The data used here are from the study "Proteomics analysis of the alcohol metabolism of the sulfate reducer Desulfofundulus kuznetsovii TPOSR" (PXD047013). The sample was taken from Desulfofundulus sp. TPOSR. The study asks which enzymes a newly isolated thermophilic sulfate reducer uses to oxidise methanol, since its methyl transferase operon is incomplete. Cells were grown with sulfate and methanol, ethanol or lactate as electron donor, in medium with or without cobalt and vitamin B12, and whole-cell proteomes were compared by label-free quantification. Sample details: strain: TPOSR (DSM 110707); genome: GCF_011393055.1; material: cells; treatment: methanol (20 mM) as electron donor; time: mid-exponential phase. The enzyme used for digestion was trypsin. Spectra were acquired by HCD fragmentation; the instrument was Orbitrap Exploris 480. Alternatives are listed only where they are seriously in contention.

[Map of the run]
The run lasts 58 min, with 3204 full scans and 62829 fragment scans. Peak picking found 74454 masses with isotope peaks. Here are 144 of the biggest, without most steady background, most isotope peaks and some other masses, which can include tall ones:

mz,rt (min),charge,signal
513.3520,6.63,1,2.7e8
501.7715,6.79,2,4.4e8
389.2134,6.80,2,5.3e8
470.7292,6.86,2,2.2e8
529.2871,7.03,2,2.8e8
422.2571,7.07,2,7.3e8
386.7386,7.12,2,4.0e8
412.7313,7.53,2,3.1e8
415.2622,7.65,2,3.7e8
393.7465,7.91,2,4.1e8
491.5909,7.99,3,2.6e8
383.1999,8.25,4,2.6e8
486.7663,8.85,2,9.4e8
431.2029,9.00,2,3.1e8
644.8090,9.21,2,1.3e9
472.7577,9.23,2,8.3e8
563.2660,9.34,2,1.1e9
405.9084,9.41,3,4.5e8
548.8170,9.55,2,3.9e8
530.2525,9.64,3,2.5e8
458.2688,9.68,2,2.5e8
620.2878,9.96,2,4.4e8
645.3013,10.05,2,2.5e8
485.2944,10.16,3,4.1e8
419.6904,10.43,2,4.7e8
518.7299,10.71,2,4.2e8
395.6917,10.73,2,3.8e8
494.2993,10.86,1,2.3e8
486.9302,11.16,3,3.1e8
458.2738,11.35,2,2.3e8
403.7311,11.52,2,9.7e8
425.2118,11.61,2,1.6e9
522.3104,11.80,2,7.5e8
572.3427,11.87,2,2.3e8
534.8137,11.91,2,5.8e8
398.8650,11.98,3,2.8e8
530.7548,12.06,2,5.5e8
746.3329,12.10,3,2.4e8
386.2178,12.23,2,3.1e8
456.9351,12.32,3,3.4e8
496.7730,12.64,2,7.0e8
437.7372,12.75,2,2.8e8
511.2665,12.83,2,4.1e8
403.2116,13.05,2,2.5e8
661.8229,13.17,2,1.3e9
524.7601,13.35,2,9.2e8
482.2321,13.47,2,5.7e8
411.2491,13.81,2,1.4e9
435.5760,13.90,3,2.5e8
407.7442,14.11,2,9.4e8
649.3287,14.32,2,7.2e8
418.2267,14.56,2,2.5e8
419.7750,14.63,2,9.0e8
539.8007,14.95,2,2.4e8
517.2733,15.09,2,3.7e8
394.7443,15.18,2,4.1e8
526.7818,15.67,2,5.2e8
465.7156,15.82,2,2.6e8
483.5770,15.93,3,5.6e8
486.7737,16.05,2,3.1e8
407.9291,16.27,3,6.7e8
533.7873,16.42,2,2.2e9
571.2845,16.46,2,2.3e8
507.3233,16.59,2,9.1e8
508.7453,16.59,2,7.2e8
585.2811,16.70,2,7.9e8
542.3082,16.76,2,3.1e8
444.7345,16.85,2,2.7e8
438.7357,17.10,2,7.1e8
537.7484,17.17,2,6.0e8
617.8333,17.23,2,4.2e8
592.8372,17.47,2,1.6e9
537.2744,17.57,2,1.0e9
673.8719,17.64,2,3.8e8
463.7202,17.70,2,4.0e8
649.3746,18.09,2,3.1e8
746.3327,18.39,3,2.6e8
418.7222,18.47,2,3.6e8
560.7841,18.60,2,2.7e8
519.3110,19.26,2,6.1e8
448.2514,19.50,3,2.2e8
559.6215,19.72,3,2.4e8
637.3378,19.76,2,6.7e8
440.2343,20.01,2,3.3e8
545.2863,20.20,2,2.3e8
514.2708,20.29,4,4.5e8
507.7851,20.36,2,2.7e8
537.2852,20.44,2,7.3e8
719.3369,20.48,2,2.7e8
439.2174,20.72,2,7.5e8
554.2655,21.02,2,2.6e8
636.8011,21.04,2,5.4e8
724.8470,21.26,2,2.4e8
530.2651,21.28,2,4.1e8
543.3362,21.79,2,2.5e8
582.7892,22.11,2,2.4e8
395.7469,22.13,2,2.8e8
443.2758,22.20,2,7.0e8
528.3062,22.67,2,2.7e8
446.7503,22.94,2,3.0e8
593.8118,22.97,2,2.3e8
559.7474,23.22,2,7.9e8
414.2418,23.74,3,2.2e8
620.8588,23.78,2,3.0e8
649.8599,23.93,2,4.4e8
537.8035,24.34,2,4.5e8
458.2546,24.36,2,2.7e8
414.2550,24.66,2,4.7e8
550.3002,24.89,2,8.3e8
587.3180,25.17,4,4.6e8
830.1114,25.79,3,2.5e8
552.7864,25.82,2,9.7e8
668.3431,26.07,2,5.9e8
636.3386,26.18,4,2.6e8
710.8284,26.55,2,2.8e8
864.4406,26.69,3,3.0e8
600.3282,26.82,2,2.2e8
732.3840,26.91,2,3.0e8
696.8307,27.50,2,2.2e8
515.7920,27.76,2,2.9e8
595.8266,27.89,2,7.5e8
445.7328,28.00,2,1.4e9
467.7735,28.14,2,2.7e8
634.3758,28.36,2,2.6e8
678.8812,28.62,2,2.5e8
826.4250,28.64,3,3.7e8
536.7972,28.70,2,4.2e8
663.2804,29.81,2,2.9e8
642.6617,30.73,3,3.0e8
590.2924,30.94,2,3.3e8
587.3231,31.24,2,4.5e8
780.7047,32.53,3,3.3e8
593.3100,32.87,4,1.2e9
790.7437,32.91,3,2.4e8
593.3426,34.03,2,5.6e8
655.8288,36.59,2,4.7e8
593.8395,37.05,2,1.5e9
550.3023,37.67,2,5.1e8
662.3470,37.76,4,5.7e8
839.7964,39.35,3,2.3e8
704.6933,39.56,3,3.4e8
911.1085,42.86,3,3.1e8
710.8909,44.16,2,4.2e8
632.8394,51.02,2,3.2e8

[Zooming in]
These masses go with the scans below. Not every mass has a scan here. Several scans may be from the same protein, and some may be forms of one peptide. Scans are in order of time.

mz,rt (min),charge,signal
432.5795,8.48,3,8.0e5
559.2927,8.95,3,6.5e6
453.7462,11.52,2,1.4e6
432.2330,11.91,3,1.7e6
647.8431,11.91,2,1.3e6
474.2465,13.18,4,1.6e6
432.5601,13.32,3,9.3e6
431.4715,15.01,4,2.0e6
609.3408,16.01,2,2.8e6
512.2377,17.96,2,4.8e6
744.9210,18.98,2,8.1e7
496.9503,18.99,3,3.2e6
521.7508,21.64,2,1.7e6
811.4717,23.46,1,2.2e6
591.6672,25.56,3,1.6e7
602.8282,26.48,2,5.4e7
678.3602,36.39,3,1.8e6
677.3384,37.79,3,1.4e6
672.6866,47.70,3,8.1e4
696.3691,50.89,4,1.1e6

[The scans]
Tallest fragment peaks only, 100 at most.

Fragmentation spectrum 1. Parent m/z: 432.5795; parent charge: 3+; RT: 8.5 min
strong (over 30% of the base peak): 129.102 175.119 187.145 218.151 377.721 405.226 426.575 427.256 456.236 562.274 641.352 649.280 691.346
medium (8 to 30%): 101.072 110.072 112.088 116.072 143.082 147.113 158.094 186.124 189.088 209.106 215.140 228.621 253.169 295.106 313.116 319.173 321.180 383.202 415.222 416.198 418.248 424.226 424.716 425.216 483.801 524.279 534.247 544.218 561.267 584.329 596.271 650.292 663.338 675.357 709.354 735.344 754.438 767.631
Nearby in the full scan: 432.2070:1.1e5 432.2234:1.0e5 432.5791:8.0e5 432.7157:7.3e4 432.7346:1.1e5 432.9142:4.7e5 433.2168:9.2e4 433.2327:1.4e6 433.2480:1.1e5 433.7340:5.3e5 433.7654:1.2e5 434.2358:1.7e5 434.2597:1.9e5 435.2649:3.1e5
Candidate sequences:
1. QSNLVLGKHSGR [firm, 99%]
Source protein: 2-isopropylmalate synthase (leuA, A0A1M6E579, Desulfofundulus thermosubterraneus)
Matched peaks:
| m/z | ion |
|---|---|
| 101.072 | a1+ |
| 110.072 | Imm-H |
| 112.088 | Imm-R-NH3 |
| 158.094 | y1-NH3+ |
| 175.119 | y1+ |
| 228.621 | y4++ |
| 313.116 | b3-NH3+ |
| 319.173 | y3+ |
| 321.180 | y6++ |
| 377.721 | y7++ |
| 418.248 | y8-H2O++ |
| 425.216 | b4-H2O+ |
| 426.575 | precursor-H2O+++ |
| 427.256 | y8++ |
| 456.236 | y4+ |
| 483.801 | y9++ |
| 524.279 | b5-H2O+ |
| 584.329 | y5+ |
| 641.352 | y6+ |
| 754.438 | y7+ |

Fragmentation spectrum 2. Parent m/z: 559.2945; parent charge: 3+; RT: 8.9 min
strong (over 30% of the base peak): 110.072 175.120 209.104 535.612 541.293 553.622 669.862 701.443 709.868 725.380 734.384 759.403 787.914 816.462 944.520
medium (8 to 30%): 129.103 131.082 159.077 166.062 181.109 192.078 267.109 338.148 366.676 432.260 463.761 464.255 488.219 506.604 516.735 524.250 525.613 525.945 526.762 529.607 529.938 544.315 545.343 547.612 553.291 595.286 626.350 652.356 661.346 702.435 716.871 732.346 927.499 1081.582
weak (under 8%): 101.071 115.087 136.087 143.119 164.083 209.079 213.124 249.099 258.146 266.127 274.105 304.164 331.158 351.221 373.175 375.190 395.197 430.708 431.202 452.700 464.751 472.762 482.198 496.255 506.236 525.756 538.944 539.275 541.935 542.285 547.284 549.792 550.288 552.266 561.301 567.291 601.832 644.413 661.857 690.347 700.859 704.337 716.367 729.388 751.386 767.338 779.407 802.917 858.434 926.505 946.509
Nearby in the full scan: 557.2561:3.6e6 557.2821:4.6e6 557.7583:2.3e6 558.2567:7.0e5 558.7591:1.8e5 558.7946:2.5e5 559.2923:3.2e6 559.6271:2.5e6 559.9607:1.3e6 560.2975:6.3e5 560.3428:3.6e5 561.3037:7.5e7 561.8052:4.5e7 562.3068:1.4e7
Candidate sequences:
1. AHESGIHQDGVLKER [firm, 99%]
Source protein: 2-isopropylmalate synthase (leuA, A0A1M6E579, Desulfofundulus thermosubterraneus)
Matched peaks:
| m/z | ion |
|---|---|
| 101.071 | Imm-Q |
| 110.072 | Imm-H |
| 175.120 | y1+ |
| 181.109 | a2+ |
| 209.104 | b2+ |
| 249.099 | internal-HE-H2O |
| 258.146 | internal-KE |
| 266.127 | internal-HQ |
| 267.109 | internal-HE |
| 274.105 | internal-ESG |
| 304.164 | y2+ |
| 338.148 | b3+ |
| 351.221 | y6++ |
| 366.676 | b7++ |
| 430.708 | b8++ |
| 432.260 | y3+ |
| 463.761 | y8-H2O++ |
| 464.255 | y8-NH3++ |
| 472.762 | y8++ |
| 482.198 | b5+ |
| 488.219 | b9++ |
| 516.735 | b10++ |
| 535.612 | y14+++ |
| 541.293 | y9++ |
| 545.343 | y4+ |
| 553.291 | precursor-H2O+++ |
| 553.622 | precursor-NH3+++ |
| 567.291 | a6+ |
| 595.286 | b6+ |
| 626.350 | y11++ |
| 644.413 | y5+ |
| 661.346 | y12-NH3++ |
| 669.862 | y12++ |
| 725.380 | y13-H2O++ |
| 732.346 | b7+ |
| 734.384 | y13++ |
| 802.917 | y14++ |
| 816.462 | y7+ |
| 926.505 | y8-H2O+ |
| 927.499 | y8-NH3+ |
| 944.520 | y8+ |
| 1081.582 | y9+ |

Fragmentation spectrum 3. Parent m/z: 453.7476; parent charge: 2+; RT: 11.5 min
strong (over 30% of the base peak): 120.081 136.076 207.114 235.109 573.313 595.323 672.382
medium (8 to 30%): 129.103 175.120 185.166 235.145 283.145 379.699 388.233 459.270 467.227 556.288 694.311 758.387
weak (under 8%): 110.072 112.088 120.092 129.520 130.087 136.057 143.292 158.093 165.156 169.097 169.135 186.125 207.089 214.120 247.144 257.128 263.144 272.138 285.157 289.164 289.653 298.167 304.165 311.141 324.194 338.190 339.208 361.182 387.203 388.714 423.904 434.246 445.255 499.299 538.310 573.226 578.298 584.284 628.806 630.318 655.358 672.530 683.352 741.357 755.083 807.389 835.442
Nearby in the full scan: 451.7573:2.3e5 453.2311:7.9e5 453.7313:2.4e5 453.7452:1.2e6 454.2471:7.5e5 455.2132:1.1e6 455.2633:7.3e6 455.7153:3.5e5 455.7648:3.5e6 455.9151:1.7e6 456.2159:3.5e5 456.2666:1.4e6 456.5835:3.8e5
Candidate sequences:
1. AYVNAVNR [firm, 99%]
Source protein: 2-isopropylmalate synthase (leuA, A0A1M6E579, Desulfofundulus thermosubterraneus)
Matched peaks:
| m/z | ion |
|---|---|
| 112.088 | Imm-R-NH3 |
| 136.076 | Imm-Y |
| 158.093 | y1-NH3+ |
| 175.120 | y1+ |
| 186.125 | internal-VN-CO |
| 207.114 | a2+ |
| 214.120 | internal-VN |
| 235.109 | b2+ |
| 272.138 | y2-NH3+ |
| 285.157 | internal-VNA |
| 289.164 | y2+ |
| 388.233 | y3+ |
| 459.270 | y4+ |
| 556.288 | y5-NH3+ |
| 573.313 | y5+ |
| 655.358 | y6-NH3+ |
| 672.382 | y6+ |
| 835.442 | y7+ |

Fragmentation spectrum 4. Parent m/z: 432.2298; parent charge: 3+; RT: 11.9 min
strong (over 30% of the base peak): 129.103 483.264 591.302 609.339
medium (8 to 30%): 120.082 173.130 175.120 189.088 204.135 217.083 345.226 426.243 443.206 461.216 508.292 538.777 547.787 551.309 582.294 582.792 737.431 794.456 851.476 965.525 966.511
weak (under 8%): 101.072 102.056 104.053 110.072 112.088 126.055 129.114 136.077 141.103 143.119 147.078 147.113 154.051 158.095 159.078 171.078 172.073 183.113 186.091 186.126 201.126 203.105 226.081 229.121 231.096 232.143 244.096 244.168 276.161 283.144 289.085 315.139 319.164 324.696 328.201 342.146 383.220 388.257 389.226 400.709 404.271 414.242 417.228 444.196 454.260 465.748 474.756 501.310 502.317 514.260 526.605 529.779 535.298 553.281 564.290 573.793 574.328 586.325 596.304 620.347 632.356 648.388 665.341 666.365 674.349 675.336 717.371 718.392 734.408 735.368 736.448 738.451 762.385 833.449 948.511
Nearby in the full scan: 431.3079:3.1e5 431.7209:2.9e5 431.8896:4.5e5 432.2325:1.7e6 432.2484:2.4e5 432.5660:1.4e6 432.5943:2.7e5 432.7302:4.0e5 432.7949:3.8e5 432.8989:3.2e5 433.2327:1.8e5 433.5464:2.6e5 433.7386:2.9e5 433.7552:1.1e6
Candidate sequences:
1. ISENGGKTYLGR [good, 90%]
Source protein: 2-isopropylmalate synthase (leuA, A0A1M6E579, Desulfofundulus thermosubterraneus)
Matched peaks:
| m/z | ion |
|---|---|
| 102.056 | Imm-E |
| 112.088 | Imm-R-NH3 |
| 129.114 | Imm-R |
| 136.077 | Imm-Y |
| 158.095 | y1-NH3+ |
| 172.073 | internal-NG |
| 173.130 | a2+ |
| 175.120 | y1+ |
| 183.113 | b2-H2O+ |
| 186.126 | internal-GK |
| 189.088 | internal-SE-CO |
| 201.126 | b2+ |
| 217.083 | internal-SE |
| 232.143 | y2+ |
| 244.096 | internal-EN |
| 328.201 | y3-NH3+ |
| 345.226 | y3+ |
| 426.243 | y8++ |
| 474.756 | y9-NH3++ |
| 483.264 | y9++ |
| 508.292 | y4+ |
| 538.777 | y10-H2O++ |
| 547.787 | y10++ |
| 582.294 | y11-H2O++ |
| 582.792 | y11-NH3++ |
| 591.302 | y11++ |
| 609.339 | y5+ |
| 737.431 | y6+ |
| 794.456 | y7+ |
| 851.476 | y8+ |
| 965.525 | y9+ |

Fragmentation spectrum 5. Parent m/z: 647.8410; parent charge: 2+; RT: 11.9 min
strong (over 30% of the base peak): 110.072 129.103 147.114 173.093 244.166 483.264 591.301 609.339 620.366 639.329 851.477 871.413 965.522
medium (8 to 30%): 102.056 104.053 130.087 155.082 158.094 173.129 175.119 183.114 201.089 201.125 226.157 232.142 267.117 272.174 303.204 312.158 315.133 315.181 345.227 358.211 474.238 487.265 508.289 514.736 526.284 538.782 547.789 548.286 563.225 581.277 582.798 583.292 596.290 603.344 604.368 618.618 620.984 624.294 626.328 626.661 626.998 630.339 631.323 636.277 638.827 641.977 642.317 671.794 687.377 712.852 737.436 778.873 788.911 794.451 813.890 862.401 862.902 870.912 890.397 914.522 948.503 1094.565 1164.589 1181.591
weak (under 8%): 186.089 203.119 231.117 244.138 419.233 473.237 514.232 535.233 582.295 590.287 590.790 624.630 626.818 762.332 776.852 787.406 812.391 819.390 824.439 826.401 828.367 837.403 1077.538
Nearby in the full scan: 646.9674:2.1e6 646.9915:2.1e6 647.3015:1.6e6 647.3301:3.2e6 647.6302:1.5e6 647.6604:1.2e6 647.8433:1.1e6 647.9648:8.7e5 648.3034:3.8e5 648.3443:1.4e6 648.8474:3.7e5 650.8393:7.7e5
Same neutral mass as scan 4, at another charge and at about the same time. Recurring here: scan 4's y5+, y6+, y7+, y8+, y9+, y9++, y10++ and y11++.
Candidate sequences:
1. ISENGGKTYLGR [good, 90%]
Source protein: 2-isopropylmalate synthase (leuA, A0A1M6E579, Desulfofundulus thermosubterraneus)
Matched peaks:
| m/z | ion |
|---|---|
| 102.056 | Imm-E |
| 158.094 | y1-NH3+ |
| 173.129 | a2+ |
| 175.119 | y1+ |
| 183.114 | b2-H2O+ |
| 201.125 | b2+ |
| 232.142 | y2+ |
| 312.158 | b3-H2O+ |
| 345.227 | y3+ |
| 483.264 | y9++ |
| 508.289 | y4+ |
| 538.782 | y10-H2O++ |
| 547.789 | y10++ |
| 548.286 | y10++ M+1 |
| 582.295 | y11-H2O++ |
| 582.798 | y11-NH3++ |
| 591.301 | y11++ |
| 609.339 | y5+ |
| 639.329 | precursor-NH3++ |
| 737.436 | y6+ |
| 787.406 | b8+ |
| 794.451 | y7+ |
| 851.477 | y8+ |
| 948.503 | y9-NH3+ |
| 965.522 | y9+ |
| 1077.538 | y10-NH3+ |
| 1094.565 | y10+ |
| 1164.589 | y11-NH3+ |
| 1181.591 | y11+ |

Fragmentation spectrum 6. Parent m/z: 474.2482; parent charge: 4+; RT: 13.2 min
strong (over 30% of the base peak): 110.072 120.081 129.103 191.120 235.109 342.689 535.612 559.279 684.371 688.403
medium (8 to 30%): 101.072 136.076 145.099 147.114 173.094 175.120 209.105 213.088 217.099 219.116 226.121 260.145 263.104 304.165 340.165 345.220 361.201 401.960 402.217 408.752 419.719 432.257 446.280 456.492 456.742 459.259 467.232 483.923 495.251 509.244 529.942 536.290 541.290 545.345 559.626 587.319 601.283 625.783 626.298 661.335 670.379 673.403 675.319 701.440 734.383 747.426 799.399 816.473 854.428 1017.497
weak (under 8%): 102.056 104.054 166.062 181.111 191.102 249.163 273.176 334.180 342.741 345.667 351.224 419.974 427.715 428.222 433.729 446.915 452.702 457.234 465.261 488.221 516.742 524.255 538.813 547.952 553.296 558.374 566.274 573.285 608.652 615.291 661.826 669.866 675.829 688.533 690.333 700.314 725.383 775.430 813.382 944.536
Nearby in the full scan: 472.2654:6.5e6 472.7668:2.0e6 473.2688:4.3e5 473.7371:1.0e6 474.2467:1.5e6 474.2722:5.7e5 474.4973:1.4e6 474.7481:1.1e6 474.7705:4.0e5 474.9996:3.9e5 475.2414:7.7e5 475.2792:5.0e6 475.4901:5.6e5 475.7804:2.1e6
Against scan 2, this peptide measures about 218.10 Da heavier. Recurring here: that scan's y4+, y6++, y7+, y8+, y9++, y12++, y13++ and y14+++. Moved by the same mass, divided by the ion's charge: that scan's b5+ to 700.314 (b7+ here), b6+ to 813.382 (b8+ here), b10++ to 625.783 (b12++ here).
Candidate sequences:
1. AFAHESGIHQDGVLKER [firm, 99%]
Source protein: 2-isopropylmalate synthase (leuA, A0A1M6E579, Desulfofundulus thermosubterraneus)
Matched peaks:
| m/z | ion |
|---|---|
| 101.072 | Imm-Q |
| 102.056 | Imm-E |
| 110.072 | Imm-H |
| 120.081 | Imm-F |
| 175.120 | y1+ |
| 191.120 | a2+ |
| 219.116 | b2+ |
| 273.176 | y4++ |
| 304.165 | y2+ |
| 351.224 | y6++ |
| 361.201 | y9+++ |
| 401.960 | y14++++ |
| 419.719 | y15++++ |
| 419.974 | y15++++ M+1 |
| 432.257 | y3+ |
| 446.915 | y12+++ |
| 456.492 | y16++++ |
| 456.742 | y16++++ M+1 |
| 535.612 | y14+++ |
| 541.290 | y9++ |
| 545.345 | y4+ |
| 559.279 | y15+++ |
| 625.783 | b12++ |
| 661.335 | y12-NH3++ |
| 669.866 | y12++ |
| 675.319 | b13++ |
| 700.314 | b7+ |
| 701.440 | y6+ |
| 725.383 | y13-H2O++ |
| 734.383 | y13++ |
| 813.382 | b8+ |
| 816.473 | y7+ |
| 944.536 | y8+ |

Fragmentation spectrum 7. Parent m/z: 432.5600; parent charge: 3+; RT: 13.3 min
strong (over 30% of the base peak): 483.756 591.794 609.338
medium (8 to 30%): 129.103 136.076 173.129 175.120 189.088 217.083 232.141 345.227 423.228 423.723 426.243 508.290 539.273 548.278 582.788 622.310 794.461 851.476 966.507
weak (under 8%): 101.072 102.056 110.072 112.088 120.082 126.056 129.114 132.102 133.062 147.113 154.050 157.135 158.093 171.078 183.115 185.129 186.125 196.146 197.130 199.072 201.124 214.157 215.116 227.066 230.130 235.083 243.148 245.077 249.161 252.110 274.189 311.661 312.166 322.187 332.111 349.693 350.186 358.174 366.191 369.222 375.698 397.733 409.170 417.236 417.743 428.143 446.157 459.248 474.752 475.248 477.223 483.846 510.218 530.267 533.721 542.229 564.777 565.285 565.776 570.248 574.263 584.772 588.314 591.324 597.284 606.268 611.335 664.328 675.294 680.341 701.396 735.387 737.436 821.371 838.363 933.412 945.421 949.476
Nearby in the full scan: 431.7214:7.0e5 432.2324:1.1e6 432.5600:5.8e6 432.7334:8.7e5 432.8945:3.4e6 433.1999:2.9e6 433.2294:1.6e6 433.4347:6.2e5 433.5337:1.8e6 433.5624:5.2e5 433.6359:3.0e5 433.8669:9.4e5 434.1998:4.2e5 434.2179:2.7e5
Against scan 4, this peptide measures about 0.99 Da heavier. Recurring here: that scan's y2+, y3+, y4+, y5+, y6+, y7+, y8+ and y8++. Moved by the same mass, divided by the ion's charge: scan 4's y9+ to 966.507, y9++ to 483.756, y10++ to 548.278, y11++ to 591.794.
Candidate sequences:
1. ISEN[Deamidated]GGKTYLGR [firm, 99%]
Source protein: 2-isopropylmalate synthase (leuA, A0A1M6E579, Desulfofundulus thermosubterraneus)
Matched peaks:
| m/z | ion |
|---|---|
| 102.056 | Imm-E |
| 112.088 | Imm-R-NH3 |
| 129.114 | Imm-R |
| 136.076 | Imm-Y |
| 158.093 | y1-NH3+ |
| 173.129 | a2+ |
| 175.120 | y1+ |
| 183.115 | b2-H2O+ |
| 186.125 | internal-GK |
| 189.088 | internal-SE-CO |
| 199.072 | internal-SE-H2O |
| 201.124 | b2+ |
| 215.116 | y2-NH3+ |
| 217.083 | internal-SE |
| 227.066 | internal-EN[Deamidated]-H2O |
| 232.141 | y2+ |
| 243.148 | internal-GGK |
| 245.077 | internal-EN[Deamidated] |
| 332.111 | internal-SEN[Deamidated] |
| 345.227 | y3+ |
| 358.174 | internal-N[Deamidated]GGK |
| 369.222 | y6++ |
| 397.733 | y7++ |
| 417.236 | y8-H2O++ |
| 426.243 | y8++ |
| 474.752 | y9-H2O++ |
| 475.248 | y9-NH3++ |
| 483.756 | y9++ |
| 508.290 | y4+ |
| 539.273 | y10-H2O++ |
| 548.278 | y10++ |
| 582.788 | y11-H2O++ |
| 591.324 | y5-H2O+ |
| 591.794 | y11++ |
| 609.338 | y5+ |
| 737.436 | y6+ |
| 794.461 | y7+ |
| 851.476 | y8+ |
| 949.476 | y9-NH3+ |
| 966.507 | y9+ |

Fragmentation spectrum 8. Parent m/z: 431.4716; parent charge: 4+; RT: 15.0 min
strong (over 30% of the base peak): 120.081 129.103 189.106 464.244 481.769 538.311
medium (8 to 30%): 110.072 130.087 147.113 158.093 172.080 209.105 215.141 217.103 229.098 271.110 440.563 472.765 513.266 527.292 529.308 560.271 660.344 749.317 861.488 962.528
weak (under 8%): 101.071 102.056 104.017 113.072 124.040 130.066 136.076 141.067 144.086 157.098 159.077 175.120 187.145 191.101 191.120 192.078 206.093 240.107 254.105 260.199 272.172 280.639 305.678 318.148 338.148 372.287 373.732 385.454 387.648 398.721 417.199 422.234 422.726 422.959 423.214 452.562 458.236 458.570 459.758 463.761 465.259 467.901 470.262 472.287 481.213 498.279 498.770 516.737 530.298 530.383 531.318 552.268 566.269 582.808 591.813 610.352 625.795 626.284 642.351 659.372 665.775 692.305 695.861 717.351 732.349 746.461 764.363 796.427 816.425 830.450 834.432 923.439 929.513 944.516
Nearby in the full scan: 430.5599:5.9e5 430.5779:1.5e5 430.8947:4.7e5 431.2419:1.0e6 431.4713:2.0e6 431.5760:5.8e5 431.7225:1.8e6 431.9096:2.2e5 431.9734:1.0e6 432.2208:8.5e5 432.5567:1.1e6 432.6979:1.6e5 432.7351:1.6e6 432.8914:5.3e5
Candidate sequences:
1. NAFAHESGIHQDGVLK [firm, 99%]
Source protein: 2-isopropylmalate synthase (leuA, A0A1M6E579, Desulfofundulus thermosubterraneus)
Matched peaks:
| m/z | ion |
|---|---|
| 101.071 | Imm-Q |
| 102.056 | Imm-E |
| 110.072 | Imm-H |
| 120.081 | Imm-F |
| 129.103 | y1-H2O+ |
| 130.087 | y1-NH3+ |
| 147.113 | y1+ |
| 158.093 | a2+ |
| 260.199 | y2+ |
| 338.148 | internal-AHE |
| 398.721 | y7++ |
| 440.563 | y12+++ |
| 464.244 | y13+++ |
| 513.266 | y14+++ |
| 527.292 | y10++ |
| 531.318 | y5+ |
| 582.808 | y11-H2O++ |
| 591.813 | y11++ |
| 642.351 | y6-NH3+ |
| 659.372 | y6+ |
| 660.344 | y12++ |
| 695.861 | y13++ |

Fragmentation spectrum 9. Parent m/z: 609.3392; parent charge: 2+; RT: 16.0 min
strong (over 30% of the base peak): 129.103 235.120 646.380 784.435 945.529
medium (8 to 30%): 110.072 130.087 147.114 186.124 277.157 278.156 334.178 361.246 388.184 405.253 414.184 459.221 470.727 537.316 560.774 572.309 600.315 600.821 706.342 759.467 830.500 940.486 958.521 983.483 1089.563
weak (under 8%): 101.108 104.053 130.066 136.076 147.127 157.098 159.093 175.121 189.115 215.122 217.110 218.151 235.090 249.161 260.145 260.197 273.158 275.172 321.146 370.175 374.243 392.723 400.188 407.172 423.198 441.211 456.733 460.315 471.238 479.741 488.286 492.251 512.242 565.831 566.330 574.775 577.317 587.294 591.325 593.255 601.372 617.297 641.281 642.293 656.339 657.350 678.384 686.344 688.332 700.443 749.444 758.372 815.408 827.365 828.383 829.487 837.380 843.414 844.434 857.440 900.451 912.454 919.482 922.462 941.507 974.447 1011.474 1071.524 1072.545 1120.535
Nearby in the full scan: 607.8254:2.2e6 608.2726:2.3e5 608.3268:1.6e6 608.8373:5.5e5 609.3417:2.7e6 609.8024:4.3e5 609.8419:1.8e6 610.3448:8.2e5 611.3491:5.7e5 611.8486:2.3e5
Candidate sequences:
1. SGKDAIGEVTLK [good, 90%]
Source protein: 2-isopropylmalate synthase (leuA, A0A1M6E579, Desulfofundulus thermosubterraneus)
Matched peaks:
| m/z | ion |
|---|---|
| 101.108 | Imm-K |
| 129.103 | y1-H2O+ |
| 130.087 | y1-NH3+ |
| 147.114 | y1+ |
| 260.197 | y2+ |
| 273.158 | b3+ |
| 361.246 | y3+ |
| 370.175 | b4-H2O+ |
| 388.184 | b4+ |
| 441.211 | b5-H2O+ |
| 459.221 | b5+ |
| 460.315 | y4+ |
| 471.238 | b10-NH3++ |
| 479.741 | b10++ |
| 537.316 | y10++ |
| 565.831 | y11++ |
| 566.330 | y11++ M+1 |
| 572.309 | b6+ |
| 646.380 | y6+ |
| 758.372 | b8+ |
| 759.467 | y7+ |
| 830.500 | y8+ |
| 857.440 | b9+ |
| 940.486 | b10-H2O+ |
| 945.529 | y9+ |

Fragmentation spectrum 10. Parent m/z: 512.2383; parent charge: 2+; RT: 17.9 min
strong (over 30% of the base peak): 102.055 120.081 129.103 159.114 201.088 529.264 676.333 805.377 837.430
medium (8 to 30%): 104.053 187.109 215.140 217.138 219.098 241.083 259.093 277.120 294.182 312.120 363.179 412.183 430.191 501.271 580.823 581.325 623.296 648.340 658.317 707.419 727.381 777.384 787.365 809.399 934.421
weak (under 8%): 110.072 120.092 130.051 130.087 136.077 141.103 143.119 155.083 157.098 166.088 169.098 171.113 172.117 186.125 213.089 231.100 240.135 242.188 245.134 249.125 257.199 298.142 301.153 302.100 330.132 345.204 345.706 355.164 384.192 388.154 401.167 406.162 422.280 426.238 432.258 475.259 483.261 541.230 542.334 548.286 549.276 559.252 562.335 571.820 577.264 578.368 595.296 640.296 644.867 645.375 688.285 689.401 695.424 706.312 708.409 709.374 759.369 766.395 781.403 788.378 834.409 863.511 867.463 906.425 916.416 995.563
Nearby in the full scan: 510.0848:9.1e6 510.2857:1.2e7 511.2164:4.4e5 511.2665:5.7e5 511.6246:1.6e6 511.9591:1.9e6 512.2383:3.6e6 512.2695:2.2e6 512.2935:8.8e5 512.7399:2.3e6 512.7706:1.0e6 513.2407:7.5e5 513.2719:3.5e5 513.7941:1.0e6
Candidate sequences:
1. KGDEVFEEA [firm, 99%]
Source protein: 2-isopropylmalate synthase (leuA, A0A1M6E579, Desulfofundulus thermosubterraneus)
Matched peaks:
| m/z | ion |
|---|---|
| 102.055 | Imm-E |
| 120.081 | Imm-F |
| 169.098 | b2-NH3+ |
| 186.125 | b2+ |
| 201.088 | y2-H2O+ |
| 219.098 | y2+ |
| 301.153 | b3+ |
| 302.100 | internal-GDE |
| 330.132 | y3-H2O+ |
| 388.154 | internal-FEE-H2O |
| 401.167 | internal-GDEV |
| 406.162 | internal-FEE |
| 412.183 | b4-H2O+ |
| 430.191 | b4+ |
| 501.271 | a5+ |
| 529.264 | b5+ |
| 648.340 | a6+ |
| 658.317 | b6-H2O+ |
| 676.333 | b6+ |
| 777.384 | a7+ |
| 787.365 | b7-H2O+ |
| 805.377 | b7+ |
| 906.425 | a8+ |
| 916.416 | b8-H2O+ |
| 934.421 | b8+ |

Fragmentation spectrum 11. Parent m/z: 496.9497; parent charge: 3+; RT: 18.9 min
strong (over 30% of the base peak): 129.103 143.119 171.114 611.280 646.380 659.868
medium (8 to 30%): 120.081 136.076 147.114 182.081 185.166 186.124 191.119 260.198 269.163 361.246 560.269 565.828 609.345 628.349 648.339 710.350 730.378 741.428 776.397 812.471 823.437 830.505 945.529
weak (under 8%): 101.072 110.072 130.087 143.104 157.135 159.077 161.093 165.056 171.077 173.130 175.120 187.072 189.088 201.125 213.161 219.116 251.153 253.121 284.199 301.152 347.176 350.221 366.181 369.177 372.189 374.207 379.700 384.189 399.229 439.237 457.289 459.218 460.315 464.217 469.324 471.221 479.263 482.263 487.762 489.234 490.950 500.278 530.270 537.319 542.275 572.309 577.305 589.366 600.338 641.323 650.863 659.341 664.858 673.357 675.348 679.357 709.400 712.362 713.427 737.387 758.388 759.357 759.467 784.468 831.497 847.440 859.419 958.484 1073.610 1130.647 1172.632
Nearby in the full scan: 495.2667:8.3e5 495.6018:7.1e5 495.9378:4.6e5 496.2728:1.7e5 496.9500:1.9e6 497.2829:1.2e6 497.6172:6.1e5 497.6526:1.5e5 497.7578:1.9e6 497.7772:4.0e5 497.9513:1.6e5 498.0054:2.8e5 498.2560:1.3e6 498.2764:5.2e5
Against scan 9, the neutral mass is about 271.16 Da heavier. Shared peaks include scan 9's y3+, y4+, y6+, y7+, y8+, y9+, y10++ and y11++. Shifted by that mass: scan 9's b4+ to 659.341 (b7+ here), b5+ to 730.378 (b8+ here).
Candidate sequences:
1. AVTSGKDAIGEVTLK [firm, 99%]
Source protein: 2-isopropylmalate synthase (leuA, A0A1M6E579, Desulfofundulus thermosubterraneus)
Matched peaks:
| m/z | ion |
|---|---|
| 129.103 | y1-H2O+ |
| 130.087 | y1-NH3+ |
| 143.119 | a2+ |
| 147.114 | y1+ |
| 159.077 | internal-DA-CO |
| 161.093 | internal-TS-CO |
| 171.077 | internal-TS-H2O |
| 171.114 | b2+ |
| 173.130 | internal-VT-CO |
| 186.124 | internal-GK |
| 187.072 | internal-DA |
| 189.088 | internal-TS |
| 201.125 | internal-VT |
| 260.198 | y2+ |
| 301.152 | internal-GKD |
| 361.246 | y3+ |
| 372.189 | internal-GKDA |
| 374.207 | internal-TSGK |
| 399.229 | internal-IGEV |
| 460.315 | y4+ |
| 490.950 | precursor-H2O+++ |
| 537.319 | y10++ |
| 565.828 | y11++ |
| 589.366 | y5+ |
| 600.338 | y12-H2O++ |
| 609.345 | y12++ |
| 641.323 | b7-H2O+ |
| 646.380 | y6+ |
| 650.863 | y13-H2O++ |
| 659.341 | b7+ |
| 659.868 | y13++ |
| 709.400 | y14++ |
| 712.362 | b8-H2O+ |
| 730.378 | b8+ |
| 759.467 | y7+ |
| 830.505 | y8+ |
| 945.529 | y9+ |
| 1130.647 | y11+ |

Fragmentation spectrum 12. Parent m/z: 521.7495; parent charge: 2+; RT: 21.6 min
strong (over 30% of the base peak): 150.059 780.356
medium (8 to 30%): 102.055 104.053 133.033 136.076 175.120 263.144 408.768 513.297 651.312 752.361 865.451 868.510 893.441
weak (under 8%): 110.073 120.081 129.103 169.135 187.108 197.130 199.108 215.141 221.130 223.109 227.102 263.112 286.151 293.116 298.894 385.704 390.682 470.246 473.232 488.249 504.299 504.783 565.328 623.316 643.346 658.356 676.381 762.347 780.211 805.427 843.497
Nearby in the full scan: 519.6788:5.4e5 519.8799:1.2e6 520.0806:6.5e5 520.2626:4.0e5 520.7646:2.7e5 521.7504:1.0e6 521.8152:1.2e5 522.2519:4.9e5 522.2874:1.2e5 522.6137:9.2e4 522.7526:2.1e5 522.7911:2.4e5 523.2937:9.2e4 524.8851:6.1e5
Candidate sequences:
1. ERTTYEIM [firm, 98%]
Source protein: 2-isopropylmalate synthase (leuA, A0A1M6E579, Desulfofundulus thermosubterraneus)
Matched peaks:
| m/z | ion |
|---|---|
| 102.055 | a1+ |
| 104.053 | Imm-M |
| 136.076 | Imm-Y |
| 150.059 | y1+ |
| 263.144 | y2+ |
| 286.151 | b2+ |
| 293.116 | internal-YE |
| 390.682 | b6++ |
| 488.249 | b4+ |
| 623.316 | a5+ |
| 651.312 | b5+ |
| 752.361 | a6+ |
| 762.347 | b6-H2O+ |
| 780.356 | b6+ |
| 865.451 | a7+ |
| 893.441 | b7+ |

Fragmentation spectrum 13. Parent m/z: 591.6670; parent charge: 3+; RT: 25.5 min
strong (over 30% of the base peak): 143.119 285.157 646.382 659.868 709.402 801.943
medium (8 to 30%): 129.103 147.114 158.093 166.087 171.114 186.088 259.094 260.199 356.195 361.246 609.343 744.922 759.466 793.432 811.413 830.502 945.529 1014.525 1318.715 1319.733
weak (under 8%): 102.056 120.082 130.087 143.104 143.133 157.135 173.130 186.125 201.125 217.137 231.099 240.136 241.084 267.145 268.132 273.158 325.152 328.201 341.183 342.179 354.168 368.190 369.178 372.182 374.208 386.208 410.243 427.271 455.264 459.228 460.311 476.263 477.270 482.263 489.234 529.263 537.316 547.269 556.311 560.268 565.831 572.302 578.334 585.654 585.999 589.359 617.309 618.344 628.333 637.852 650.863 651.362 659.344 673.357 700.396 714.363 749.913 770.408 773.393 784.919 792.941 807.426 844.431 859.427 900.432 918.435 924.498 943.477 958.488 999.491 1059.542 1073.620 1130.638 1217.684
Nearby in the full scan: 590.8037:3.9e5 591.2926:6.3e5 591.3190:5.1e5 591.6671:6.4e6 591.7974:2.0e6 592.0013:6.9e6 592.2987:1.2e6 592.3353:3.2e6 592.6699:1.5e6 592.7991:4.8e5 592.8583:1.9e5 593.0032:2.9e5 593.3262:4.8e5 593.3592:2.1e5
Relative to scan 11, this peptide measures about 284.15 Da heavier. The peaks in common include scan 11's y8+, y9+, y10++, y11+, y11++, y12++, y13++ and y14++. Moved by the same mass: that scan's b2+ to 455.264 (b5+ here), b8+ to 1014.525 (b11+ here).
Candidate sequences:
1. GINAVTSGKDAIGEVTLK [firm, 99%]
Source protein: 2-isopropylmalate synthase (leuA, A0A1M6E579, Desulfofundulus thermosubterraneus)
Matched peaks:
| m/z | ion |
|---|---|
| 102.056 | Imm-E |
| 129.103 | y1-H2O+ |
| 130.087 | y1-NH3+ |
| 143.119 | a2+ |
| 147.114 | y1+ |
| 158.093 | internal-NA-CO |
| 171.114 | b2+ |
| 173.130 | internal-VT-CO |
| 186.088 | internal-NA |
| 186.125 | internal-GK |
| 201.125 | internal-VT |
| 260.199 | y2+ |
| 267.145 | b3-H2O+ |
| 268.132 | b3-NH3+ |
| 273.158 | internal-SGK |
| 285.157 | b3+ |
| 328.201 | a4+ |
| 356.195 | b4+ |
| 361.246 | y3+ |
| 374.208 | internal-TSGK |
| 386.208 | internal-NAVT |
| 427.271 | a5+ |
| 455.264 | b5+ |
| 460.311 | y4+ |
| 537.316 | y10++ |
| 556.311 | b6+ |
| 565.831 | y11++ |
| 589.359 | y5+ |
| 609.343 | y12++ |
| 646.382 | y6+ |
| 650.863 | y13-H2O++ |
| 651.362 | y13-H2O++ M+1 |
| 659.868 | y13++ |
| 700.396 | y14-H2O++ |
| 709.402 | y14++ |
| 744.922 | y15++ |
| 759.466 | y7+ |
| 792.941 | y16-H2O++ |
| 793.432 | y16-NH3++ |
| 801.943 | y16++ |
| 830.502 | y8+ |
| 945.529 | y9+ |
| 1014.525 | b11+ |
| 1073.620 | y10+ |
| 1130.638 | y11+ |
| 1217.684 | y12+ |

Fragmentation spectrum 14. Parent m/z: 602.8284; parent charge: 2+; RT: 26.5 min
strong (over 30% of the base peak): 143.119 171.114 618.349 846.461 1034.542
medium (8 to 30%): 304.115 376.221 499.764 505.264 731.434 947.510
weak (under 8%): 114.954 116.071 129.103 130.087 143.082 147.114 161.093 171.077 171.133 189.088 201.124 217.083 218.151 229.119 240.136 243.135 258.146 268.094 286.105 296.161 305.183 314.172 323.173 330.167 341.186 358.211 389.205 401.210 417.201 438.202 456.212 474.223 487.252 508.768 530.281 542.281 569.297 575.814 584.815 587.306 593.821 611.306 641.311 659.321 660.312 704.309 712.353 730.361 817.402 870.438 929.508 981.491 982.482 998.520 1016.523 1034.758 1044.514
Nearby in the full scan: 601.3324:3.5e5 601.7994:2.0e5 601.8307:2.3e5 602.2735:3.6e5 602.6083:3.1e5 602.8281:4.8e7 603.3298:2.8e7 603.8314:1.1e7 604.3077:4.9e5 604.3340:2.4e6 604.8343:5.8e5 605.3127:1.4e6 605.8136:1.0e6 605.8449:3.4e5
Candidate sequences:
1. GISTDILEASAK [firm, 99%]
Source protein: 2-isopropylmalate synthase (leuA, A0A1M6E579, Desulfofundulus thermosubterraneus)
Matched peaks:
| m/z | ion |
|---|---|
| 129.103 | y1-H2O+ |
| 130.087 | y1-NH3+ |
| 143.119 | a2+ |
| 147.114 | y1+ |
| 161.093 | internal-ST-CO |
| 171.077 | internal-ST-H2O |
| 171.114 | b2+ |
| 189.088 | internal-ST |
| 201.124 | y2-NH3+ |
| 217.083 | internal-TD |
| 218.151 | y2+ |
| 229.119 | internal-DI |
| 240.136 | b3-H2O+ |
| 243.135 | internal-LE |
| 258.146 | b3+ |
| 286.105 | internal-STD-H2O |
| 296.161 | internal-LEA-H2O |
| 304.115 | internal-STD |
| 305.183 | y3+ |
| 314.172 | internal-LEA |
| 330.167 | internal-TDI |
| 341.186 | b4-H2O+ |
| 358.211 | y4-H2O+ |
| 376.221 | y4+ |
| 417.201 | internal-ISTD |
| 456.212 | b5-H2O+ |
| 474.223 | b5+ |
| 487.252 | y5-H2O+ |
| 505.264 | y5+ |
| 508.768 | y10-H2O++ |
| 569.297 | b6-H2O+ |
| 587.306 | b6+ |
| 593.821 | precursor-H2O++ |
| 618.349 | y6+ |
| 731.434 | y7+ |
| 846.461 | y8+ |
| 947.510 | y9+ |
| 1016.523 | y10-H2O+ |
| 1034.542 | y10+ |

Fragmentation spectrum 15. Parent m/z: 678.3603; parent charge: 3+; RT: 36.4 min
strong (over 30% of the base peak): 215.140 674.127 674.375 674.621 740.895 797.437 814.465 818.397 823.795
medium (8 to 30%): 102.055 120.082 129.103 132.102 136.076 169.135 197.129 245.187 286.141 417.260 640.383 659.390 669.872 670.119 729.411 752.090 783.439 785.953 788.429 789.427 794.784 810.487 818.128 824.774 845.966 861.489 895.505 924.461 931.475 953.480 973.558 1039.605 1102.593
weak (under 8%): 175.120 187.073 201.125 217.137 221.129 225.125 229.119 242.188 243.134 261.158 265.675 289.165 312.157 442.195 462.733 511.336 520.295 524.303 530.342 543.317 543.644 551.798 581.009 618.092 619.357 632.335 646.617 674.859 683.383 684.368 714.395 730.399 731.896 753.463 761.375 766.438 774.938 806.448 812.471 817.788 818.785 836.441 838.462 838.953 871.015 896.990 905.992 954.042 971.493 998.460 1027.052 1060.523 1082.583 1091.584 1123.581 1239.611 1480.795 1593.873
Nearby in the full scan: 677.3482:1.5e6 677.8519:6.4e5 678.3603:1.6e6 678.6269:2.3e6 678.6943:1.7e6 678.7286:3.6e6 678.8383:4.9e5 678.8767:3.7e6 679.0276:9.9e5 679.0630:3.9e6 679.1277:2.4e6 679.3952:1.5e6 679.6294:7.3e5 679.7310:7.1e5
Candidate sequences:
1. QRLLELGYELGEEELNK [good, 90%]
Source protein: 2-isopropylmalate synthase (leuA, A0A1M6E579, Desulfofundulus thermosubterraneus)
Matched peaks:
| m/z | ion |
|---|---|
| 102.055 | Imm-E |
| 129.103 | y1-H2O+ |
| 136.076 | Imm-Y |
| 261.158 | y2+ |
| 511.336 | b4+ |
| 551.798 | b9++ |
| 632.335 | y5+ |
| 640.383 | b5+ |
| 753.463 | b6+ |
| 761.375 | y6+ |
| 810.487 | b7+ |
| 818.397 | y7+ |
| 931.475 | y8+ |
| 973.558 | b8+ |
| 1060.523 | y9+ |
| 1102.593 | b9+ |

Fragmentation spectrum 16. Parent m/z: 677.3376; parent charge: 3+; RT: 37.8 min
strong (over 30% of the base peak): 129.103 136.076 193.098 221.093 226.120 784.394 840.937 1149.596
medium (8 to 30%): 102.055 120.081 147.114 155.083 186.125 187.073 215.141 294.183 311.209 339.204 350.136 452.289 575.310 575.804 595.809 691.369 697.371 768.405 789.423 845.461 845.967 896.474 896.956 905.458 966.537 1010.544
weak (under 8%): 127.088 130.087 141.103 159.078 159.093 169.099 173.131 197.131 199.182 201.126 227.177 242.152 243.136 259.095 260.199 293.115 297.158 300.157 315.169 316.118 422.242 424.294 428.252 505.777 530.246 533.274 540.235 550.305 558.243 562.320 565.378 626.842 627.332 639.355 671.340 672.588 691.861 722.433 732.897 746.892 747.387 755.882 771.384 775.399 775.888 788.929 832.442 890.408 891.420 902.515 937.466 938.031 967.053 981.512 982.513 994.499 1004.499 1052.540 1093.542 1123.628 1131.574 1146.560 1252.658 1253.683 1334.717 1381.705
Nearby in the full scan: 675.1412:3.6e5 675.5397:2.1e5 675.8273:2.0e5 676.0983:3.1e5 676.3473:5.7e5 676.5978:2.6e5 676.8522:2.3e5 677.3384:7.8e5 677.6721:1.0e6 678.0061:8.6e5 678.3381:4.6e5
Candidate sequences:
1. GYELGEEELNKAFQQFK [firm, 99%]
Source protein: 2-isopropylmalate synthase (leuA, A0A1M6E579, Desulfofundulus thermosubterraneus)
Matched peaks:
| m/z | ion |
|---|---|
| 102.055 | Imm-E |
| 120.081 | Imm-F |
| 129.103 | y1-H2O+ |
| 130.087 | y1-NH3+ |
| 136.076 | Imm-Y |
| 147.114 | y1+ |
| 159.078 | internal-GE-CO |
| 187.073 | internal-GE |
| 193.098 | a2+ |
| 215.141 | internal-EL-CO |
| 221.093 | b2+ |
| 243.136 | internal-EL |
| 259.095 | internal-EE |
| 293.115 | internal-YE |
| 294.183 | y2+ |
| 300.157 | internal-ELG |
| 316.118 | internal-GEE |
| 350.136 | b3+ |
| 422.242 | y3+ |
| 505.777 | y8++ |
| 533.274 | y4-NH3+ |
| 550.305 | y4+ |
| 562.320 | y9++ |
| 626.842 | y10++ |
| 671.340 | precursor-H2O+++ |
| 691.369 | y11++ |
| 697.371 | y5+ |
| 755.882 | y12++ |
| 768.405 | y6+ |
| 775.888 | y13-NH3++ |
| 784.394 | y13++ |
| 840.937 | y14++ |
| 905.458 | y15++ |
| 1010.544 | y8+ |
| 1123.628 | y9+ |
| 1381.705 | y11+ |

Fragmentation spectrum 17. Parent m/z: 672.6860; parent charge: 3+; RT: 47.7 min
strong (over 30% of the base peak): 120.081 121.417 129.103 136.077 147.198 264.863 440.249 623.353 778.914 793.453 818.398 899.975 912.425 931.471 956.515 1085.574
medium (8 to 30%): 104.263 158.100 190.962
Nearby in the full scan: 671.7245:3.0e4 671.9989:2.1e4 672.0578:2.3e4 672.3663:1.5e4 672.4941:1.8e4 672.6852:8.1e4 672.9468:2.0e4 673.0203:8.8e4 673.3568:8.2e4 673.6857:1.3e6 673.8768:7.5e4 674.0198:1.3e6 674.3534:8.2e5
Relative to scan 15, the neutral mass is about 17.02 Da lighter. The peaks in common include scan 15's y7+ and y8+. Shifted by that mass: scan 15's b5+ to 623.353, b7+ to 793.453, b8+ to 956.515, b9+ to 1085.574.
Candidate sequences:
1. [Gln->pyro-Glu]-QRLLELGYELGEEELNK [good, 90%]
Source protein: 2-isopropylmalate synthase (leuA, A0A1M6E579, Desulfofundulus thermosubterraneus)
Matched peaks:
| m/z | ion |
|---|---|
| 129.103 | y1-H2O+ |
| 136.077 | Imm-Y |
| 623.353 | b5+ |
| 793.453 | b7+ |
| 818.398 | y7+ |
| 931.471 | y8+ |
| 956.515 | b8+ |
| 1085.574 | b9+ |

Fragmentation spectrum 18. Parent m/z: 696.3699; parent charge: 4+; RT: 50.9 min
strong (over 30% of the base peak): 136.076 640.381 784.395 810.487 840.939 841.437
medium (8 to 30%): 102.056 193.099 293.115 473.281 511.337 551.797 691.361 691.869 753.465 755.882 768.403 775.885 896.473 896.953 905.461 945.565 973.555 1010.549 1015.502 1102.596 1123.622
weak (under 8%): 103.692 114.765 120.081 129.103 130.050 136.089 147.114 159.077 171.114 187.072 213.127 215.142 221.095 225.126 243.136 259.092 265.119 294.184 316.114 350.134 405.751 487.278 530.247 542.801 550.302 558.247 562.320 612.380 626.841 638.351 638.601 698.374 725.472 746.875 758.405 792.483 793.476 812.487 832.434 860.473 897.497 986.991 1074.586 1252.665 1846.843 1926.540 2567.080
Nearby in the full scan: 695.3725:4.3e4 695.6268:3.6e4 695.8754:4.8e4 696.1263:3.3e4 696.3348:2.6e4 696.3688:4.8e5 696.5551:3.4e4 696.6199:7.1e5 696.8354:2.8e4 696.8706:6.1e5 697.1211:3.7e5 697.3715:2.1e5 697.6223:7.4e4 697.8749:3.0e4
Relative to scan 15, this peptide measures about 749.39 Da heavier. Shared peaks include that scan's b4+, b5+, b6+, b7+, b8+, b9+ and b9++. Moved by the same mass: that scan's y2+ to 1010.549 (y8+ here).
Candidate sequences:
1. QRLLELGYELGEEELNKAFQQFK [firm, 99%]
Source protein: 2-isopropylmalate synthase (leuA, A0A1M6E579, Desulfofundulus thermosubterraneus)
Matched peaks:
| m/z | ion |
|---|---|
| 102.056 | Imm-E |
| 120.081 | Imm-F |
| 129.103 | y1-H2O+ |
| 136.076 | Imm-Y |
| 147.114 | y1+ |
| 159.077 | internal-GE-CO |
| 171.114 | internal-LG |
| 187.072 | internal-GE |
| 193.099 | internal-GY-CO |
| 215.142 | internal-LE-CO |
| 221.095 | internal-GY |
| 225.126 | internal-LE-H2O |
| 243.136 | internal-LE |
| 259.092 | internal-EE |
| 265.119 | internal-YE-CO |
| 293.115 | internal-YE |
| 294.184 | y2+ |
| 316.114 | internal-GEE |
| 350.134 | internal-GYE |
| 405.751 | b7++ |
| 487.278 | b8++ |
| 511.337 | b4+ |
| 542.801 | b9-H2O++ |
| 550.302 | y4+ |
| 551.797 | b9++ |
| 562.320 | y9++ |
| 626.841 | y10++ |
| 640.381 | b5+ |
| 691.361 | y11++ |
| 691.869 | precursor-H2O++++ |
| 725.472 | a6+ |
| 746.875 | y12-H2O++ |
| 753.465 | b6+ |
| 755.882 | y12++ |
| 768.403 | y6+ |
| 775.885 | y13-NH3++ |
| 784.395 | y13++ |
| 792.483 | b7-H2O+ |
| 810.487 | b7+ |
| 832.434 | y14-NH3++ |
| 840.939 | y14++ |
| 841.437 | y14++ M+1 |
| 896.953 | y15-NH3++ |
| 905.461 | y15++ |
| 973.555 | b8+ |
| 986.991 | y16++ |
| 1010.549 | y8+ |
| 1015.502 | y17++ |
| 1102.596 | b9+ |
| 1123.622 | y9+ |
| 1252.665 | y10+ |

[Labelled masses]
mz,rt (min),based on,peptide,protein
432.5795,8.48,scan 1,QSNLVLGKHSGR,leuA
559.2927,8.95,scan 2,AHESGIHQDGVLKER,leuA
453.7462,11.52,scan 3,AYVNAVNR,leuA
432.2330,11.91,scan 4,ISENGGKTYLGR,leuA
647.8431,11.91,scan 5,ISENGGKTYLGR,leuA
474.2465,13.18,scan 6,AFAHESGIHQDGVLKER,leuA
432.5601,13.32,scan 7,ISEN[Deamidated]GGKTYLGR,leuA
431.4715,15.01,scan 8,NAFAHESGIHQDGVLK,leuA
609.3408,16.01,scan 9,SGKDAIGEVTLK,leuA
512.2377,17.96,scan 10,KGDEVFEEA,leuA
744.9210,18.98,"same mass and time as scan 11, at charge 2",AVTSGKDAIGEVTLK,leuA
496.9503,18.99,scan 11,AVTSGKDAIGEVTLK,leuA
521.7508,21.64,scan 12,ERTTYEIM,leuA
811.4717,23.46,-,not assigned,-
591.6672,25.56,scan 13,GINAVTSGKDAIGEVTLK,leuA
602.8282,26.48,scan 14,GISTDILEASAK,leuA
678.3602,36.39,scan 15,QRLLELGYELGEEELNK,leuA
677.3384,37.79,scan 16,GYELGEEELNKAFQQFK,leuA
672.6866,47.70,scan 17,[Gln->pyro-Glu]-QRLLELGYELGEEELNK,leuA
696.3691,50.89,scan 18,QRLLELGYELGEEELNKAFQQFK,leuA

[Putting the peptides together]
- Scans 1, 2, 3, 4, 5, 6, 7, 8, 9, 10, 11, 12, 13, 14, 15, 16, 17 and 18: 15 peptides of 2-isopropylmalate synthase (leuA, A0A1M6E579, Desulfofundulus thermosubterraneus). These scans cover residues 291-314, 323-334, 339-361, 413-421 and 449-498 of its 514 residues.